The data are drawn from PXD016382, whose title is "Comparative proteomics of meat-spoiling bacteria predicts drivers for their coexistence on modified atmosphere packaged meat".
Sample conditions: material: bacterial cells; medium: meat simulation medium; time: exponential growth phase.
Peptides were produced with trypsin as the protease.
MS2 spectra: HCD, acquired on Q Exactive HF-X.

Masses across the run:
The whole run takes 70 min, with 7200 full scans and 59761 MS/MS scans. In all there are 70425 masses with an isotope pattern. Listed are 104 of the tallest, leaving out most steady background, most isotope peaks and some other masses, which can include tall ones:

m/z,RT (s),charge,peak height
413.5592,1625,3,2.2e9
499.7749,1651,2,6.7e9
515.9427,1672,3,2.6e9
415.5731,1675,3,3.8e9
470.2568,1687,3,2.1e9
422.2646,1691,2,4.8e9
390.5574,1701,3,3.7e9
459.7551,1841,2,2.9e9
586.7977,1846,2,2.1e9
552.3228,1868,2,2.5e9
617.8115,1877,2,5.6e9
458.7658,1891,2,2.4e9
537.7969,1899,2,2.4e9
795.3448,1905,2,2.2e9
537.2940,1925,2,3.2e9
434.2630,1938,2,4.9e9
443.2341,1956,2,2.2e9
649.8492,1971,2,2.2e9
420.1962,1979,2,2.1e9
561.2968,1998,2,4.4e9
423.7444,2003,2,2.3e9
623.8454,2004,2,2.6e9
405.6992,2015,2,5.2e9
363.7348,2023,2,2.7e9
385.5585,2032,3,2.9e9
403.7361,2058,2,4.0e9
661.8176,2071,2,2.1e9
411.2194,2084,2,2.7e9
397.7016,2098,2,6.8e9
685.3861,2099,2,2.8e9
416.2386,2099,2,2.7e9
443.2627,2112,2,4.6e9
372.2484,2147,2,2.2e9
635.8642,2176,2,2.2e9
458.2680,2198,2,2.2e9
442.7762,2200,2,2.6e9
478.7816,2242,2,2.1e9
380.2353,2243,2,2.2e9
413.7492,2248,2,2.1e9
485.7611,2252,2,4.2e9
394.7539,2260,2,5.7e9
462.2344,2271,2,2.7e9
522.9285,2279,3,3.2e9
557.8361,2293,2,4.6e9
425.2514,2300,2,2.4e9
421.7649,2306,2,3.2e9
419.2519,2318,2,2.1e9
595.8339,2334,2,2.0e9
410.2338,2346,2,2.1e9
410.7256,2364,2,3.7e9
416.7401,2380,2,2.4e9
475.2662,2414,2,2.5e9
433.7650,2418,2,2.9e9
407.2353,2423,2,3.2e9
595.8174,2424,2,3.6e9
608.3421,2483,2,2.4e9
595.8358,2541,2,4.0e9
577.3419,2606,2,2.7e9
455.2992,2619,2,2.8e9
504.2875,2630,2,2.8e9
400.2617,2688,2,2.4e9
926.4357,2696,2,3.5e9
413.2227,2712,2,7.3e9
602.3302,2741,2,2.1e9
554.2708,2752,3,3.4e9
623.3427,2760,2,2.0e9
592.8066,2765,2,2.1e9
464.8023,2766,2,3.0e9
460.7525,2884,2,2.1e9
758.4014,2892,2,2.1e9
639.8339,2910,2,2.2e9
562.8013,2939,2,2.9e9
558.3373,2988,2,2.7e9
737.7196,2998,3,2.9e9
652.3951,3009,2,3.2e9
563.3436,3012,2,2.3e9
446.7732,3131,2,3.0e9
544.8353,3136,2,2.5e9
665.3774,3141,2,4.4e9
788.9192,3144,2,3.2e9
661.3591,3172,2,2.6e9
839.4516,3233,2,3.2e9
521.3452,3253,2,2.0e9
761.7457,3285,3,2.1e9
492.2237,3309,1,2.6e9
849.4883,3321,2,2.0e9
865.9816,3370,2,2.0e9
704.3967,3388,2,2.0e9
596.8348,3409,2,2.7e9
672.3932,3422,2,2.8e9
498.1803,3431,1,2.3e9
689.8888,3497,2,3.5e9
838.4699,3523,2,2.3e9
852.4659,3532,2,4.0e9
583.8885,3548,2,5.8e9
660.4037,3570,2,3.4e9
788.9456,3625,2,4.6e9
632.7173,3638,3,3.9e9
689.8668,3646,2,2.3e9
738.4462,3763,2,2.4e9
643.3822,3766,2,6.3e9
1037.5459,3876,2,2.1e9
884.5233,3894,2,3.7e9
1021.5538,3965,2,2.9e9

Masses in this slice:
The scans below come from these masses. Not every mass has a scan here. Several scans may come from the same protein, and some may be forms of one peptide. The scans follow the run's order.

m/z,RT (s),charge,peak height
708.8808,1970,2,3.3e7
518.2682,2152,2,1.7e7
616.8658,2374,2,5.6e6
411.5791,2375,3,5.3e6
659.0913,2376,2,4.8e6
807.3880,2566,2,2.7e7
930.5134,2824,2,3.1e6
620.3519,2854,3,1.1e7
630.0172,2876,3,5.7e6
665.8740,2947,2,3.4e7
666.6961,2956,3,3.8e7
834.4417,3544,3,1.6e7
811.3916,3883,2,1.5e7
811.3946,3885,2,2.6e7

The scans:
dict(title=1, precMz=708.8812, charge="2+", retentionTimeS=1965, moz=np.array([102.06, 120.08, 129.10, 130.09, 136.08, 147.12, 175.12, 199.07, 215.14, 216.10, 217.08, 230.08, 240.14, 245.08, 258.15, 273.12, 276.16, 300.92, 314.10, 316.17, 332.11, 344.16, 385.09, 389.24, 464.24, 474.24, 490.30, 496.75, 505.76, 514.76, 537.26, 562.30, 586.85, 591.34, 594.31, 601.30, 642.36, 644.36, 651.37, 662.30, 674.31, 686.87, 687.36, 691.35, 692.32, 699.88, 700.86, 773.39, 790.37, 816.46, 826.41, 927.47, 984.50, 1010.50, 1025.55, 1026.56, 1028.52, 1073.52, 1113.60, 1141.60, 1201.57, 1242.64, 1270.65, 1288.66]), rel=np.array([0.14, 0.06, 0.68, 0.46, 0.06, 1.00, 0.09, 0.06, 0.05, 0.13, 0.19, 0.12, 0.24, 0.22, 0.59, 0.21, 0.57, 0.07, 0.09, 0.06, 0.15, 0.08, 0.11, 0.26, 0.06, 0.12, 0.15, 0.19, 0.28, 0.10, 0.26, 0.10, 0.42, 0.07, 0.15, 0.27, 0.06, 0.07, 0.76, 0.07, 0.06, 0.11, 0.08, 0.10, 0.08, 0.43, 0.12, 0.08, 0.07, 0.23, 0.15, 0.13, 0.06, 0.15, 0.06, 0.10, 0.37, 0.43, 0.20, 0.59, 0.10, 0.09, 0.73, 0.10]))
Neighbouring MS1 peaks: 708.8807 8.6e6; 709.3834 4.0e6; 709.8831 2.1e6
Peak identities: y1 +K at 147.12 | y2 +E at 276.16 | y3 +L at 389.24 | y4 +T at 490.30 | y5 +T at 591.34 | y7 +PQ at 816.46 | y10++ +SIR at 586.85 | y11++ +E at 651.37 | b2 +DE at 245.08 | b3 +S at 332.11 | b5 +IR at 601.30 | b7 +PQ at 826.41 | b8 +T at 927.47 | b8++ at 464.24 | b9 +T at 1028.52 | b9++ at 514.76 | b10 +L at 1141.60 | b11 +E at 1270.65 | y1-H2O at 129.10 | y1-NH3 at 130.09 | y2-H2O at 258.15 | y11-H2O++ at 642.36 | b3-H2O at 314.10 | b9-H2O at 1010.50 | b9-H2O++ at 505.76 | b10-H2O++ at 562.30 | a2 at 217.08 | a10 at 1113.60 | precursor-H2O++ at 699.88 | int. TL at 215.14 | imm(E) at 102.06
Rank 1: DESIRPQTTLEK
Chance of being right: 0.99
Competing matches: none
Source protein: acetyl-CoA C-acetyltransferase (mevB, A0A1D2KQ86)

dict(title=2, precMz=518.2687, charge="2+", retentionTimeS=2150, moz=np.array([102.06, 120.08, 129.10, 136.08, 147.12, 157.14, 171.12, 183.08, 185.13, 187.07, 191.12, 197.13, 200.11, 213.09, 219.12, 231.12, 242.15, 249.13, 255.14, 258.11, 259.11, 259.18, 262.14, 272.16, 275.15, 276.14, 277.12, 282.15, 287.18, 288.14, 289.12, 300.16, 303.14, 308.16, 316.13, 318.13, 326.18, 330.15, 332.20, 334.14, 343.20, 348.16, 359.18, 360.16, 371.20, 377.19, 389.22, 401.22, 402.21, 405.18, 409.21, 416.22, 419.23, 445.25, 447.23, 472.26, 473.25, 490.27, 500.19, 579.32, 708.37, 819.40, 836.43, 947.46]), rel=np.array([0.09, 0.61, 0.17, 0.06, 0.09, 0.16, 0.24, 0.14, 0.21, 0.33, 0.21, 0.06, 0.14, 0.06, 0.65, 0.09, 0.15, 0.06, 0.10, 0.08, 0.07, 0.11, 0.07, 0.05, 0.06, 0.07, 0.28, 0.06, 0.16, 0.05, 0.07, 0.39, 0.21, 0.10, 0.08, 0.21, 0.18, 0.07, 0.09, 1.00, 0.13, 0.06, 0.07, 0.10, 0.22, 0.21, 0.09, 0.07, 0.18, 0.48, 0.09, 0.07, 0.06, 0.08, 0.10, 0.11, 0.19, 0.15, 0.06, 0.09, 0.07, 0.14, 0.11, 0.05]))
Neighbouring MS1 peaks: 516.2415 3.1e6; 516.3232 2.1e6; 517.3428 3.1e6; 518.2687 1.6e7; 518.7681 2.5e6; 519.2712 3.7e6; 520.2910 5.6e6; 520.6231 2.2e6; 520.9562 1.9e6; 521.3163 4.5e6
Peak identities: y1 +K at 147.12 | y2 +D at 262.14 | y3 +F at 409.21 | y5 +GL at 579.32 | y6 +E at 708.37 | y7 +Q at 836.43 | b2 +AQ at 200.11 | y1-H2O at 129.10 | y7-NH3 at 819.40 | y8-NH3 at 947.46 | b2-NH3 at 183.08 | imm(E) at 102.06 | imm(F) at 120.08
Rank 1: AQQEGLFDK
Chance of being right: 0.99
Competing matches: none
Source protein: acetyl-CoA C-acetyltransferase (mevB, A0A1D2KQ86)

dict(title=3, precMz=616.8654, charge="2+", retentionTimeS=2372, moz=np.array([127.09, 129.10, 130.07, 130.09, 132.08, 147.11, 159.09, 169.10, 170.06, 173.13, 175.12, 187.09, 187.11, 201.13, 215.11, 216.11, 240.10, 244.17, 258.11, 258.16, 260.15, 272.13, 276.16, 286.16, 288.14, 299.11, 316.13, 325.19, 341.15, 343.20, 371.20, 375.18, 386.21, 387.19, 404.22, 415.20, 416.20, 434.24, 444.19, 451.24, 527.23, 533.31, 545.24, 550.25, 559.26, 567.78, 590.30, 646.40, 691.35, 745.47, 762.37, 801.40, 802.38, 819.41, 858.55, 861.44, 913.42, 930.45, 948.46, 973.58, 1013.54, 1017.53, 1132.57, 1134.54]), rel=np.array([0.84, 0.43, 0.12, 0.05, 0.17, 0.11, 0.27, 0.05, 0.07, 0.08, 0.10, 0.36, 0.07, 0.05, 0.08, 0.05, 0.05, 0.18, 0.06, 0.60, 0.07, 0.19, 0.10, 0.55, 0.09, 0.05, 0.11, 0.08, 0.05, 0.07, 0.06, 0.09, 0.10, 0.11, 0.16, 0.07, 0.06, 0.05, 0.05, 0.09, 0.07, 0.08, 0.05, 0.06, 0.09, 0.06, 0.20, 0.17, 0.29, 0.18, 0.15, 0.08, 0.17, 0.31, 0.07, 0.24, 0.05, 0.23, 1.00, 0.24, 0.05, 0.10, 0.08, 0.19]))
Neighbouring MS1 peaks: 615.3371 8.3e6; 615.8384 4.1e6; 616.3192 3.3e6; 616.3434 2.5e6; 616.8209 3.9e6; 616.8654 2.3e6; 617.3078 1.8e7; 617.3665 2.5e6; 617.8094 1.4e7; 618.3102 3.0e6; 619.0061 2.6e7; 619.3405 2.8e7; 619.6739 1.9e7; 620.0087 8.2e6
Peak identities: y1 +R at 175.12 | y4 +STA at 434.24 | y5 +V at 533.31 | y6 +I at 646.40 | y7 +V at 745.47 | y8 +I at 858.55 | y9 +D at 973.58 | b2 +MK at 260.15 | b3 +D at 375.18
Rank 1: MKDIVIVSTAR
Chance of being right: 0.90
Competing matches: none
Source protein: acetyl-CoA C-acetyltransferase (mevB, A0A1D2KQ86)

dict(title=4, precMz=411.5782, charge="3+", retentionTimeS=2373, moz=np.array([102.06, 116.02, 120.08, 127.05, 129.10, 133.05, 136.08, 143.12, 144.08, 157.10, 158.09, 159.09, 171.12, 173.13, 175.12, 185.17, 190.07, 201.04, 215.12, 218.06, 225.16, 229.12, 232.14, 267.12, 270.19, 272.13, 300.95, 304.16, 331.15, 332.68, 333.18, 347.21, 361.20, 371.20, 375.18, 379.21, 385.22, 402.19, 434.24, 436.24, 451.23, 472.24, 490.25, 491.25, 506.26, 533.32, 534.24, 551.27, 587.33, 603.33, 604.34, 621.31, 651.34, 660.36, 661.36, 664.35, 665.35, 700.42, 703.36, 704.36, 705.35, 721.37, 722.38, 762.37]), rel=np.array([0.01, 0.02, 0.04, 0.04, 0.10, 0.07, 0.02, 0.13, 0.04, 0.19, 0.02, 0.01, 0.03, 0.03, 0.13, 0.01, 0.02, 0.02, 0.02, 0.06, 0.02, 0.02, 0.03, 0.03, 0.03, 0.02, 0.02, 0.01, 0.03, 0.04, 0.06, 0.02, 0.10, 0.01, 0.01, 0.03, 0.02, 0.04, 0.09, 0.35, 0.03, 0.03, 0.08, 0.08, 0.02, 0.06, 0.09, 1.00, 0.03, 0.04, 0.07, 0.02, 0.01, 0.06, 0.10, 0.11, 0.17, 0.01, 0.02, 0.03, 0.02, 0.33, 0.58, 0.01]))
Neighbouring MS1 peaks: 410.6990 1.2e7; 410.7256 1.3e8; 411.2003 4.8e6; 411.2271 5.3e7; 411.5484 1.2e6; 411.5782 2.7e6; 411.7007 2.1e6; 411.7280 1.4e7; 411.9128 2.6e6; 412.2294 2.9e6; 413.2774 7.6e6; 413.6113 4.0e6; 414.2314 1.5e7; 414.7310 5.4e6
The same neutral mass as scan 3, in a different charge state and at about the same time. The peaks in common include scan 3's b3, y1 and y4.
Peak identities: y1 +R at 175.12 | y3 +TA at 347.21 | y4 +S at 434.24 | b3 +MKD at 375.18 | b5 +IV at 587.33 | b6 +I at 700.42 | y1-NH3 at 158.09
Rank 1: MKDIVIVSTAR
Chance of being right: 0.90
Competing matches: none
Source protein: acetyl-CoA C-acetyltransferase (mevB, A0A1D2KQ86)

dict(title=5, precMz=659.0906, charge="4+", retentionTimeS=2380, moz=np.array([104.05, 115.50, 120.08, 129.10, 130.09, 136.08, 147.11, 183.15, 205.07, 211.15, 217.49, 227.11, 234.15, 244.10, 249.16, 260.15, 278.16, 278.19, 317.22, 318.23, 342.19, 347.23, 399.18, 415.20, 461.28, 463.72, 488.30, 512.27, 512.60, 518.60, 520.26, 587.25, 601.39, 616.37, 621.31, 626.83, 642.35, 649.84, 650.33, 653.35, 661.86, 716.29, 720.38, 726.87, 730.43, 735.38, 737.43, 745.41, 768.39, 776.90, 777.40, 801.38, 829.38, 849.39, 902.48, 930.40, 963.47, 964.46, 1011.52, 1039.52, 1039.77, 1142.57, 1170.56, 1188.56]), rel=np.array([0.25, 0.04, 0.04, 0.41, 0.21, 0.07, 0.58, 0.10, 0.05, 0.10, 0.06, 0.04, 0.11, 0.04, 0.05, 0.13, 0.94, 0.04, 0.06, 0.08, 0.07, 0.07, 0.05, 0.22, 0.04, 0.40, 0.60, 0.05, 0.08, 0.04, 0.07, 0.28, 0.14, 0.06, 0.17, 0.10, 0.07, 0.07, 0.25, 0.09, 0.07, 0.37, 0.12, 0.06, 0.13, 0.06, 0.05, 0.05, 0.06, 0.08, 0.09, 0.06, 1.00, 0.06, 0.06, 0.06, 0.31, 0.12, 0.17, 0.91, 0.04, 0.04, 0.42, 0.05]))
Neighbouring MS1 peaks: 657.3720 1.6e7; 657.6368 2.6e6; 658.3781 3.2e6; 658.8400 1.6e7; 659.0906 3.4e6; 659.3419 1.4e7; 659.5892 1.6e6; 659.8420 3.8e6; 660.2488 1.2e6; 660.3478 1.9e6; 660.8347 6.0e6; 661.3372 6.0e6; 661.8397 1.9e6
Peak identities: y1 +K at 147.11 | y3 +GL at 317.22 | y5 +GS at 461.28 | y6 +C(cam) at 621.31 | y7 +V at 720.38 | y9 +NE at 963.47 | b14++ at 661.86 | b15++ +M(ox) at 735.38 | y1-H2O at 129.10 | y1-NH3 at 130.09 | b8-NH3 at 745.41 | b14-NH3++ at 653.35 | b16-H2O++ at 776.90 | b16-NH3++ at 777.40 | imm(M) at 104.05
Rank 1: QAAIHAGIPHSAPAM(ox)TVNEVC(cam)GSGLK as its M+1 isotope
Chance of being right: 0.85
Competing matches: none
Source protein: acetyl-CoA C-acetyltransferase (mevB, A0A1D2KQ86)

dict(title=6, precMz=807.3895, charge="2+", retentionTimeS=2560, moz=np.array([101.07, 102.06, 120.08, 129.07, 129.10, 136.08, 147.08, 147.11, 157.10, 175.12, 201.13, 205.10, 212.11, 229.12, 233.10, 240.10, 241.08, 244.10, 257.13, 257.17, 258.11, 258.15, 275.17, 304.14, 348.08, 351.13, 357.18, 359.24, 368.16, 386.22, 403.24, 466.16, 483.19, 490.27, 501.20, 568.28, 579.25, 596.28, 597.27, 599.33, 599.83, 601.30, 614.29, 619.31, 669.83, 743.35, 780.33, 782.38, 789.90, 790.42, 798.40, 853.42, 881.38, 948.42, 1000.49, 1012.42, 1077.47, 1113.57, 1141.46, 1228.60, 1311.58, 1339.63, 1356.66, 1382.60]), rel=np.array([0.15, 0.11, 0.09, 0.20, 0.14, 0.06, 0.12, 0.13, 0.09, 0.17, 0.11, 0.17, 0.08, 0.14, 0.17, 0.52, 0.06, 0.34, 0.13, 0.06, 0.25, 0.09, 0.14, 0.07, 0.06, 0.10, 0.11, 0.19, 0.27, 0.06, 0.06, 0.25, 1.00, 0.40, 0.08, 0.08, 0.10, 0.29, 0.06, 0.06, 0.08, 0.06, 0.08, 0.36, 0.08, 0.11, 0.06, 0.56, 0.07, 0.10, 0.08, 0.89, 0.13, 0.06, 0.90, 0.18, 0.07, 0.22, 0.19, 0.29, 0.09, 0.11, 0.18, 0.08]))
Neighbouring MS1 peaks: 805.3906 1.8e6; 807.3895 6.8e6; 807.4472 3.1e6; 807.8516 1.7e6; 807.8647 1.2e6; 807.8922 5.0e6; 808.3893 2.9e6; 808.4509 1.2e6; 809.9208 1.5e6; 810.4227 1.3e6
Peak identities: y1 +K at 147.11 | y2 +Q at 275.17 | y3 +Q at 403.24 | y4 +S at 490.27 | y5 +E at 619.31 | y6 +Y at 782.38 | y7 +A at 853.42 | y8 +F at 1000.49 | y9 +L at 1113.57 | y10 +D at 1228.60 | y11 +Q at 1356.66 | b2 +EQ at 258.11 | b4 +QD at 501.20 | b5 +L at 614.29 | y1-H2O at 129.10 | y2-H2O at 257.17 | y2-NH3 at 258.15 | y5-H2O at 601.30 | y11-NH3 at 1339.63 | y11-H2O++ at 669.83 | b2-H2O at 240.10 | b3-H2O at 368.16 | b4-H2O at 483.19 | b5-H2O at 596.28 | b6-H2O at 743.35 | a1 at 102.06 | int. DL-CO at 201.13 | int. DL at 229.12 | int. QD at 244.10 | int. QQ at 257.13 | int. QDL at 357.18 | imm(Q) at 101.07 | imm(F) at 120.08 | imm(Y) at 136.08
Rank 1: EQQDLFAYESQQK
Chance of being right: 0.99
Competing matches: none
Source protein: acetyl-CoA C-acetyltransferase (mevB, A0A1D2KQ86)
Likely interfering peptide: TMAGLEMTEEM(ox)AER, 2+, precursor 807.85. Ions: y1 at 175.12 | b2 at 233.10 | b3 at 304.14 | y6 at 780.33 | y7 at 881.38 | y8 at 1012.42 | y9 at 1141.46 | y11 at 1311.58

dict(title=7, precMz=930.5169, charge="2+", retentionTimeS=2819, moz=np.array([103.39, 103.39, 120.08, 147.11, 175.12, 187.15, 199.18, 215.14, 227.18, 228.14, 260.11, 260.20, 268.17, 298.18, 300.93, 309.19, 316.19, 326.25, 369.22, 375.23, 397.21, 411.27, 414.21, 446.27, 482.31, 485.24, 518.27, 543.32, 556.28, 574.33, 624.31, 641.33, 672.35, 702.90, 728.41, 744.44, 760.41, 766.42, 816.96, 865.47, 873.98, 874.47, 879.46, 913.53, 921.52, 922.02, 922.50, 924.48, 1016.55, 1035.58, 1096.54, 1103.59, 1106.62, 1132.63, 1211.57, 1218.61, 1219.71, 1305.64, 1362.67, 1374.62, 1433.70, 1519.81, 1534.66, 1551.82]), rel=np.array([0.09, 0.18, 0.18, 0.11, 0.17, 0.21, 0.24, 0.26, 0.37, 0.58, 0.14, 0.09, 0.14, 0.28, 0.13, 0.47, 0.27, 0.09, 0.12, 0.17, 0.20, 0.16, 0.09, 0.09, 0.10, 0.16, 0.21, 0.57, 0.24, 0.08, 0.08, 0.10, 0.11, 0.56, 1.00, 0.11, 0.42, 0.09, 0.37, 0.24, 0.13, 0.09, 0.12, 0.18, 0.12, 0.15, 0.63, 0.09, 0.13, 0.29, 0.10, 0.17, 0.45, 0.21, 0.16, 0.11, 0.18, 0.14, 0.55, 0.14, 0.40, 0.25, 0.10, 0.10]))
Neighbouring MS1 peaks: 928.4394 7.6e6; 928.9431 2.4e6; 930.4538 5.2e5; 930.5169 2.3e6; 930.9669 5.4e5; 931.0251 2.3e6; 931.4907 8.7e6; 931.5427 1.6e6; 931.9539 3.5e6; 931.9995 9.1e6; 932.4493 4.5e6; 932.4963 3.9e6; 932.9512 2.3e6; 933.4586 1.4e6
Peak identities: y1 +R at 175.12 | y6 at 518.27 | y8 +PI at 728.41 | y9 +H at 865.47 | y10 +G at 922.50 | y11 +L at 1035.58 | y12 +A at 1106.62 | y13 +I at 1219.71 | y16++ +GGA at 702.90 | y17 +N(deam) at 1519.81 | y17++ at 760.41 | y18++ +I at 816.96 | y19++ +N at 873.98 | b2 +IN at 228.14 | b7 at 641.33 | b12 at 1132.63 | b7-NH3 at 624.31 | precursor-H2O++ at 921.52 | int. PIG at 268.17 | precursor-H2O++ M+1 at 922.02
Rank 1: ININ(deam)GGAIALGHPIGASGAR
Chance of being right: 0.99
Competing matches: none
Source protein: acetyl-CoA C-acetyltransferase (mevB, A0A1D2KQ86)

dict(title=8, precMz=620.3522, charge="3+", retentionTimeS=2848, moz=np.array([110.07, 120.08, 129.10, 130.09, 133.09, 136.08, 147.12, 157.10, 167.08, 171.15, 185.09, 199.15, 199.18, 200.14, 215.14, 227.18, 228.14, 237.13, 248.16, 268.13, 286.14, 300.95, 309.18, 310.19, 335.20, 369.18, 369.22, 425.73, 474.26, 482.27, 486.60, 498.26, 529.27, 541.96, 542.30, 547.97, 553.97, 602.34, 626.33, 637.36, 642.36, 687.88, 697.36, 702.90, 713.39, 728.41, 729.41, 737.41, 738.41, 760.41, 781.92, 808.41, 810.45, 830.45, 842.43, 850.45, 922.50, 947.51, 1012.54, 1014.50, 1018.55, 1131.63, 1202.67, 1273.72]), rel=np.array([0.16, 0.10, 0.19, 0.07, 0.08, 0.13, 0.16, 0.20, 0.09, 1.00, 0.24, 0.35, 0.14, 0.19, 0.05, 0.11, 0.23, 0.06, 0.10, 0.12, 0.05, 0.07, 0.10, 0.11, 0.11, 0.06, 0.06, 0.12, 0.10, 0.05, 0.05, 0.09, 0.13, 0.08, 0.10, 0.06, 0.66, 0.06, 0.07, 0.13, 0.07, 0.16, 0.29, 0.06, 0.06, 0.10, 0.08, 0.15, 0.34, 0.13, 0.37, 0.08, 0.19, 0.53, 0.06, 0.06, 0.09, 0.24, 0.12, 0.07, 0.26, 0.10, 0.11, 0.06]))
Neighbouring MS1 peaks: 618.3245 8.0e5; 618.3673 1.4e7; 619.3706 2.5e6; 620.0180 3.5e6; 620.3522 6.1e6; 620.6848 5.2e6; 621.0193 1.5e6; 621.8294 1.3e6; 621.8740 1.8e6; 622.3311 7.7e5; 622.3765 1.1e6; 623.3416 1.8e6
Peak identities: y1 +K at 147.12 | y2 +T at 248.16 | y3 +S at 335.20 | y4 +Y at 498.26 | y5 +Q at 626.33 | y6 +A at 697.36 | y7 +I at 810.45 | y8 +H at 947.51 | y8++ at 474.26 | y9 +A at 1018.55 | y10 +I at 1131.63 | y11 +A at 1202.67 | y12 +A at 1273.72 | y12++ at 637.36 | y13++ +T at 687.88 | y14++ +T at 738.41 | y15++ +S at 781.92 | y16++ +P at 830.45 | y16+++ at 553.97 | b2 +VV at 199.15 | y1-H2O at 129.10 | y1-NH3 at 130.09 | y14-H2O++ at 729.41 | a2 at 171.15 | int. PS-CO at 157.10 | int. PS-H2O at 167.08 | int. PS at 185.09 | int. PST-H2O at 268.13 | int. PST at 286.14 | int. PSTTAA at 529.27 | imm(H) at 110.07 | imm(Y) at 136.08
Rank 1: VVPSTTAAIAHIAQYSTK as its M+1 isotope
Chance of being right: 0.90
Competing matches: none
Source protein: Gamma-glutamyl phosphate reductase (proA, A0A2X0QBY5)

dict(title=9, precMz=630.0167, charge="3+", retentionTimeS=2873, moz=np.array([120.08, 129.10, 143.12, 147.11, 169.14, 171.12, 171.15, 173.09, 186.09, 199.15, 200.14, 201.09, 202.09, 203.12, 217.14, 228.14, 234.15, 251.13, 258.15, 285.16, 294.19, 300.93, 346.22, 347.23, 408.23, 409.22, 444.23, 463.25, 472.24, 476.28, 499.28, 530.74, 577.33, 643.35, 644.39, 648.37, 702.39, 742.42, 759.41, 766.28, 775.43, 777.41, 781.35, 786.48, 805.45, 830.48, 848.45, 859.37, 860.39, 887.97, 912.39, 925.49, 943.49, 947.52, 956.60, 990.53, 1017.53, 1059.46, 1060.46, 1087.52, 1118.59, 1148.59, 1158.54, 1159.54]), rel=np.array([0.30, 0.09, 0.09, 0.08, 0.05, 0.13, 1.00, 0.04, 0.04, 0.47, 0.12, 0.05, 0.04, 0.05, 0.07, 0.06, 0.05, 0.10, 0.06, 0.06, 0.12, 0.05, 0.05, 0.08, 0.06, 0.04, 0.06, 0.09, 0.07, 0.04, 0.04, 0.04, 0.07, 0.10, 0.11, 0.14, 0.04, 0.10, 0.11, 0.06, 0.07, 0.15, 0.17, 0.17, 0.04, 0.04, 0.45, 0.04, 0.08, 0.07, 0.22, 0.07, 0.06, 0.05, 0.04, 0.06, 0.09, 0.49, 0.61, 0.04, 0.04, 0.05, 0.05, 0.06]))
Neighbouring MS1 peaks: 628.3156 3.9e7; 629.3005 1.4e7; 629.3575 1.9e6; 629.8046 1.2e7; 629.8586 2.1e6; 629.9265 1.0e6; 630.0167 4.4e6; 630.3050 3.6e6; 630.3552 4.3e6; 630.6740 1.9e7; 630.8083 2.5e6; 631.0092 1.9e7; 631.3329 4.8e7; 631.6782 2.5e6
Peak identities: y1 +K at 147.11 | y7 at 805.45 | y9 +NA at 990.53 | y10 +Q at 1118.59 | y13++ +ATL at 702.39 | y14++ +N at 759.41 | y17++ +GSL at 887.97 | b2 +LG at 171.12 | b3 +S at 258.15 | y1-H2O at 129.10 | a2 at 143.12
Rank 1: LGSLNATLQNASNELSKK
Chance of being right: 0.90
Competing matches: none
Source protein: Putative oligoendopeptidase (BTBSAS_110032, A0A2X0QEI6)

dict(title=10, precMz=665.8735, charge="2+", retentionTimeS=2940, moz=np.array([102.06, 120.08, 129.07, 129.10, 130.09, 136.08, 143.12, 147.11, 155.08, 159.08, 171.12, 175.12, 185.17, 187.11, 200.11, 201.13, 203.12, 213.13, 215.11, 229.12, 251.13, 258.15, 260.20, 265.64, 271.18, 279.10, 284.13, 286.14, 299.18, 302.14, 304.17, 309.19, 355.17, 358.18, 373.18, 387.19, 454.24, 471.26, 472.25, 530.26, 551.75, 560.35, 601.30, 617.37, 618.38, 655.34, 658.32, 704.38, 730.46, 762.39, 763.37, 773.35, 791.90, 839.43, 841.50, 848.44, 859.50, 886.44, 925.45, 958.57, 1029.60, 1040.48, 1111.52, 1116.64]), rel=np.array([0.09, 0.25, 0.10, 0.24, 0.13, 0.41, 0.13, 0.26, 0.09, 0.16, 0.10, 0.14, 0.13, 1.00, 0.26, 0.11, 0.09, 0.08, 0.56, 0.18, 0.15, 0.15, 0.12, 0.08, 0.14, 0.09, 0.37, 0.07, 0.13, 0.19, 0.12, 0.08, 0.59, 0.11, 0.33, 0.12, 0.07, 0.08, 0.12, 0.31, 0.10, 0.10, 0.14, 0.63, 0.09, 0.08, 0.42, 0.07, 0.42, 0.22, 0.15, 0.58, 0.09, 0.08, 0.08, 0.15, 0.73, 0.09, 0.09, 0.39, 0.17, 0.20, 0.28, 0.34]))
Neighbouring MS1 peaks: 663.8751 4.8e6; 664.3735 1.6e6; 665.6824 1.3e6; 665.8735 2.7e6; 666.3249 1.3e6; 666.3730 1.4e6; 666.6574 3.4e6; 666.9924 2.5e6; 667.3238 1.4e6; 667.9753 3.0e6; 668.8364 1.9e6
Peak identities: y1 +K at 147.11 | y2 +I at 260.20 | y5 +SNV at 560.35 | y6 +G at 617.37 | y6++ at 309.19 | y7 +L at 730.46 | y8 +E at 859.50 | y9 +V at 958.57 | y10 +A at 1029.60 | y11 +S at 1116.64 | b2 +DV at 215.11 | b3 +S at 302.14 | b4 +A at 373.18 | b5 +V at 472.25 | y1-H2O at 129.10 | y1-NH3 at 130.09 | y8-H2O at 841.50 | b3-H2O at 284.13 | b4-H2O at 355.17 | b5-H2O at 454.24 | a2 at 187.11 | int. AV-CO at 143.12 | int. SA at 159.08 | int. AV at 171.12 | int. VE-CO at 201.13 | int. VE at 229.12 | int. VSA at 258.15 | int. GSNV at 358.18 | int. SAVE at 387.19 | imm(E) at 102.06
Rank 1: DVSAVELGSNVIK
Chance of being right: 0.99
Competing matches: none
Source protein: acetyl-CoA C-acetyltransferase (mevB, A0A1D2KQ86)
Likely interfering peptide: KGFAEASAYDAIDGAPEER, 3+, precursor 666.32. Ions: y1 at 175.12 | y2 at 304.17 | y4 at 530.26 | y5 at 601.30 | y6 at 658.32 | b8 at 762.39 | y7 at 773.35 | y8 at 886.44 | b9 at 925.45 | b10 at 1040.48 | b11 at 1111.52

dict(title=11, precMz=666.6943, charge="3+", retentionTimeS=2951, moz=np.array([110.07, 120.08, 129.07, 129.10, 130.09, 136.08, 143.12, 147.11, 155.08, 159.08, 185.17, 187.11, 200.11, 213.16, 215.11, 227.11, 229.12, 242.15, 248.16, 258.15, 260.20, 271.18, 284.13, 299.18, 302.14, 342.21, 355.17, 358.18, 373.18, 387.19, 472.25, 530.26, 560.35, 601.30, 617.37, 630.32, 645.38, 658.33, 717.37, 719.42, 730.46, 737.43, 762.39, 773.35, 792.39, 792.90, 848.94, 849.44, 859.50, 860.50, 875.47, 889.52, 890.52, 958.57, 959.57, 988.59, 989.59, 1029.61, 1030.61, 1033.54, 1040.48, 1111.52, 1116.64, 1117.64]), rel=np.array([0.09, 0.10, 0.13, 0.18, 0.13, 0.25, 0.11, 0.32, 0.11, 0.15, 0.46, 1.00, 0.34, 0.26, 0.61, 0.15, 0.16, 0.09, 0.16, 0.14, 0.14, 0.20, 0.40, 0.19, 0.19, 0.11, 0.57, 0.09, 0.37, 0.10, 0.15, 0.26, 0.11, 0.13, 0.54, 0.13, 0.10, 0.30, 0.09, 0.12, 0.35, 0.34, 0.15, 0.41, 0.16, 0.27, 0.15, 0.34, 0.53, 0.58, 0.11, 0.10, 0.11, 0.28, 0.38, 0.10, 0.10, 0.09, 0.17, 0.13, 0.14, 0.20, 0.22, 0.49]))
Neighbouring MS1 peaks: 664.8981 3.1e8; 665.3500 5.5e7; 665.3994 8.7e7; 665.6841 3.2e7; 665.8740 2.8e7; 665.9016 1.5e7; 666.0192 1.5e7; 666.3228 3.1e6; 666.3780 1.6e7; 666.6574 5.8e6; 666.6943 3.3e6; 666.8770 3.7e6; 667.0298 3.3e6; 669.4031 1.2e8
Compared with scan 10, the neutral mass is about 667.33 Da heavier. Shared peaks include scan 10's y2, y5, y6, y7, y8, y9, y10 and y11.
Peak identities: y1 +K at 147.11 | y2 +I at 260.20 | y5 +SNV at 560.35 | y6 +G at 617.37 | y7 +L at 730.46 | y8 +E at 859.50 | y9 +V at 958.57 | y10 +A at 1029.61 | y11 +S at 1116.64 | y1-H2O at 129.10 | y1-NH3 at 130.09 | imm(F) at 120.08 | y8 M+1 at 860.50
Rank 1: FGGMFKDVSAVELGSNVIK
Chance of being right: 0.99
Competing matches: none
Source protein: acetyl-CoA C-acetyltransferase (mevB, A0A1D2KQ86)

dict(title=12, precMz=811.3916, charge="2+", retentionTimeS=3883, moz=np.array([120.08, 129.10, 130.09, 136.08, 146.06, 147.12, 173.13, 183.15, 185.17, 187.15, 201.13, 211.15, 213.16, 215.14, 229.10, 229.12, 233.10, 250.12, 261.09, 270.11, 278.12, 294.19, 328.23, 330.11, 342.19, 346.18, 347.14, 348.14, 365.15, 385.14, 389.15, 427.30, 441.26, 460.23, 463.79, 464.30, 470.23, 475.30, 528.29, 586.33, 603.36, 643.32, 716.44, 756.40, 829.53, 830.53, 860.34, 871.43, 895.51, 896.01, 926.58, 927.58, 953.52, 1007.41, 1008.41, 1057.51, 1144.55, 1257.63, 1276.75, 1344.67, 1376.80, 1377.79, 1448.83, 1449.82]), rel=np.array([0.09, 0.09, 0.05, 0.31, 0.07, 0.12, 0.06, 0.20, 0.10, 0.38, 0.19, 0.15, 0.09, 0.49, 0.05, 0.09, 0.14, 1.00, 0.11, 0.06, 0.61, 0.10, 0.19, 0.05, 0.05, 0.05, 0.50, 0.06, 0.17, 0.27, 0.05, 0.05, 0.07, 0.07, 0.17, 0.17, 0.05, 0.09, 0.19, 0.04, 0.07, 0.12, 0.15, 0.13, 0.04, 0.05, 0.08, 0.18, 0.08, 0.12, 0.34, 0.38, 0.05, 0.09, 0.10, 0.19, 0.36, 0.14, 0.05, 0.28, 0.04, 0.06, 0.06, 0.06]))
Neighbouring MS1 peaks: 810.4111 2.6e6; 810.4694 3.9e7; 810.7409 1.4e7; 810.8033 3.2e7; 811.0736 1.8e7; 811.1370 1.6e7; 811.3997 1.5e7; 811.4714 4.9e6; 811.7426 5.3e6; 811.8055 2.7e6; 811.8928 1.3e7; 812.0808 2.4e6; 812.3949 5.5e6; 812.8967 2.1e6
Peak identities: y1 +K at 147.12 | y2 +F at 294.19 | y3 +F at 441.26 | y4 +S at 528.29 | y5 +D at 643.32 | y6 +I at 756.40 | y7 +D at 871.43 | y8 +W at 1057.51 | y9 +S at 1144.55 | y10 +L at 1257.63 | y11 +S at 1344.67 | b2 +NY at 278.12 | b3 +S at 365.15 | y1-H2O at 129.10 | y1-NH3 at 130.09 | b2-NH3 at 261.09 | b3-H2O at 347.14 | b4-H2O at 460.23 | a2 at 250.12 | int. SL-CO at 173.13 | int. SL at 201.13 | int. DI at 229.12 | int. SWD at 389.15 | imm(F) at 120.08 | imm(Y) at 136.08
Rank 1: NYSLSWDIDSFFK
Chance of being right: 0.99
Competing matches: none
Source protein: Putative oligoendopeptidase (BTBSAS_110032, A0A2X0QEI6)

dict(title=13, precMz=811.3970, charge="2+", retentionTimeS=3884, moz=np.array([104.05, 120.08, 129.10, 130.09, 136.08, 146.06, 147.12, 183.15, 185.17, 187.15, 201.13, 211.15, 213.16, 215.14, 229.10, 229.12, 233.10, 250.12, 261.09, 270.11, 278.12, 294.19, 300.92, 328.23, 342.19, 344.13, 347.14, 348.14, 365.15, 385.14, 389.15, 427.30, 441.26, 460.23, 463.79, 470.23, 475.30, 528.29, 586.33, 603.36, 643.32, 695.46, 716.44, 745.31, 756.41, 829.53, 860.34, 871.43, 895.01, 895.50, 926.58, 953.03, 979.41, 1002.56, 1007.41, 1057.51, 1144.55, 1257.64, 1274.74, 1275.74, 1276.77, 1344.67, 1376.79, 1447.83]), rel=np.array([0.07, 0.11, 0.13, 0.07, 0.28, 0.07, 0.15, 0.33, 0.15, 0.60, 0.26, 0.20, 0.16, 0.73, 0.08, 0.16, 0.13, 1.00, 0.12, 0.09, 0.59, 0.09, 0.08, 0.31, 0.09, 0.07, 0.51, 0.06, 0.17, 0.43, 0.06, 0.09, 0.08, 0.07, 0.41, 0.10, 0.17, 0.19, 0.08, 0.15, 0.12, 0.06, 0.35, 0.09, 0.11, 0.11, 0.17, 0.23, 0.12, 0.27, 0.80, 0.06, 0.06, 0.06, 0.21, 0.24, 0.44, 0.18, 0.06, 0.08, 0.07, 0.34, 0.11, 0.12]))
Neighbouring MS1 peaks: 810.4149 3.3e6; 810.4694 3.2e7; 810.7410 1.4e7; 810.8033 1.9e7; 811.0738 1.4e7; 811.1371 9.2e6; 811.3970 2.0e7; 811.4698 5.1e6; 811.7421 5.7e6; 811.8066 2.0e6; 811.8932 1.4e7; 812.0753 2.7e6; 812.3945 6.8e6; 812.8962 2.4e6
The same precursor as scan 12 and at about the same time. Recurring here: scan 12's y4, y5, y6, y7, y8, y9, y10 and y11.
Peak identities: y1 +K at 147.12 | y2 +F at 294.19 | y3 +F at 441.26 | y4 +S at 528.29 | y5 +D at 643.32 | y6 +I at 756.41 | y7 +D at 871.43 | y8 +W at 1057.51 | y9 +S at 1144.55 | y10 +L at 1257.64 | y11 +S at 1344.67 | b2 +NY at 278.12 | b3 +S at 365.15 | y1-H2O at 129.10 | y1-NH3 at 130.09 | b2-NH3 at 261.09 | b3-H2O at 347.14 | b4-H2O at 460.23 | a2 at 250.12 | int. SWD at 389.15 | imm(F) at 120.08 | imm(Y) at 136.08
Rank 1: NYSLSWDIDSFFK
Chance of being right: 0.90
Competing matches: none
Source protein: Putative oligoendopeptidase (BTBSAS_110032, A0A2X0QEI6)

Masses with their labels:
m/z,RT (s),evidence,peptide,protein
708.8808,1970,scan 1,DESIRPQTTLEK,mevB
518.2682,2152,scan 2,AQQEGLFDK,mevB
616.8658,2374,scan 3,MKDIVIVSTAR,mevB
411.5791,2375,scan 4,MKDIVIVSTAR,mevB
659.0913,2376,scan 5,QAAIHAGIPHSAPAM(ox)TVNEVC(cam)GSGLK as its M+1 isotope,mevB
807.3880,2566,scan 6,EQQDLFAYESQQK,mevB
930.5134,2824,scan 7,ININ(deam)GGAIALGHPIGASGAR,mevB
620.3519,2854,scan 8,VVPSTTAAIAHIAQYSTK as its M+1 isotope,proA
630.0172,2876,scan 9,LGSLNATLQNASNELSKK,Putative oligoendopeptidase (A0A2X0QEI6)
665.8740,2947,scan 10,DVSAVELGSNVIK,mevB
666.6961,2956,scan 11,FGGMFKDVSAVELGSNVIK,mevB
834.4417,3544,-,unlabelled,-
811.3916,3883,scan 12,NYSLSWDIDSFFK,Putative oligoendopeptidase (A0A2X0QEI6)
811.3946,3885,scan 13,NYSLSWDIDSFFK,Putative oligoendopeptidase (A0A2X0QEI6)

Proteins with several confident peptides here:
- Scans 1, 2, 3, 4, 5, 6, 7, 10 and 11: 8 peptides of acetyl-CoA C-acetyltransferase (mevB, A0A1D2KQ86). These scans cover residues 1-11, 17-35, 68-93, 172-184, 188-196, 212-223 and 333-352 of its 388 residues.
- Scans 9, 12 and 13: 2 peptides of Putative oligoendopeptidase (BTBSAS_110032, A0A2X0QEI6). These scans cover residues 5-17 and 95-112 of its 595 residues.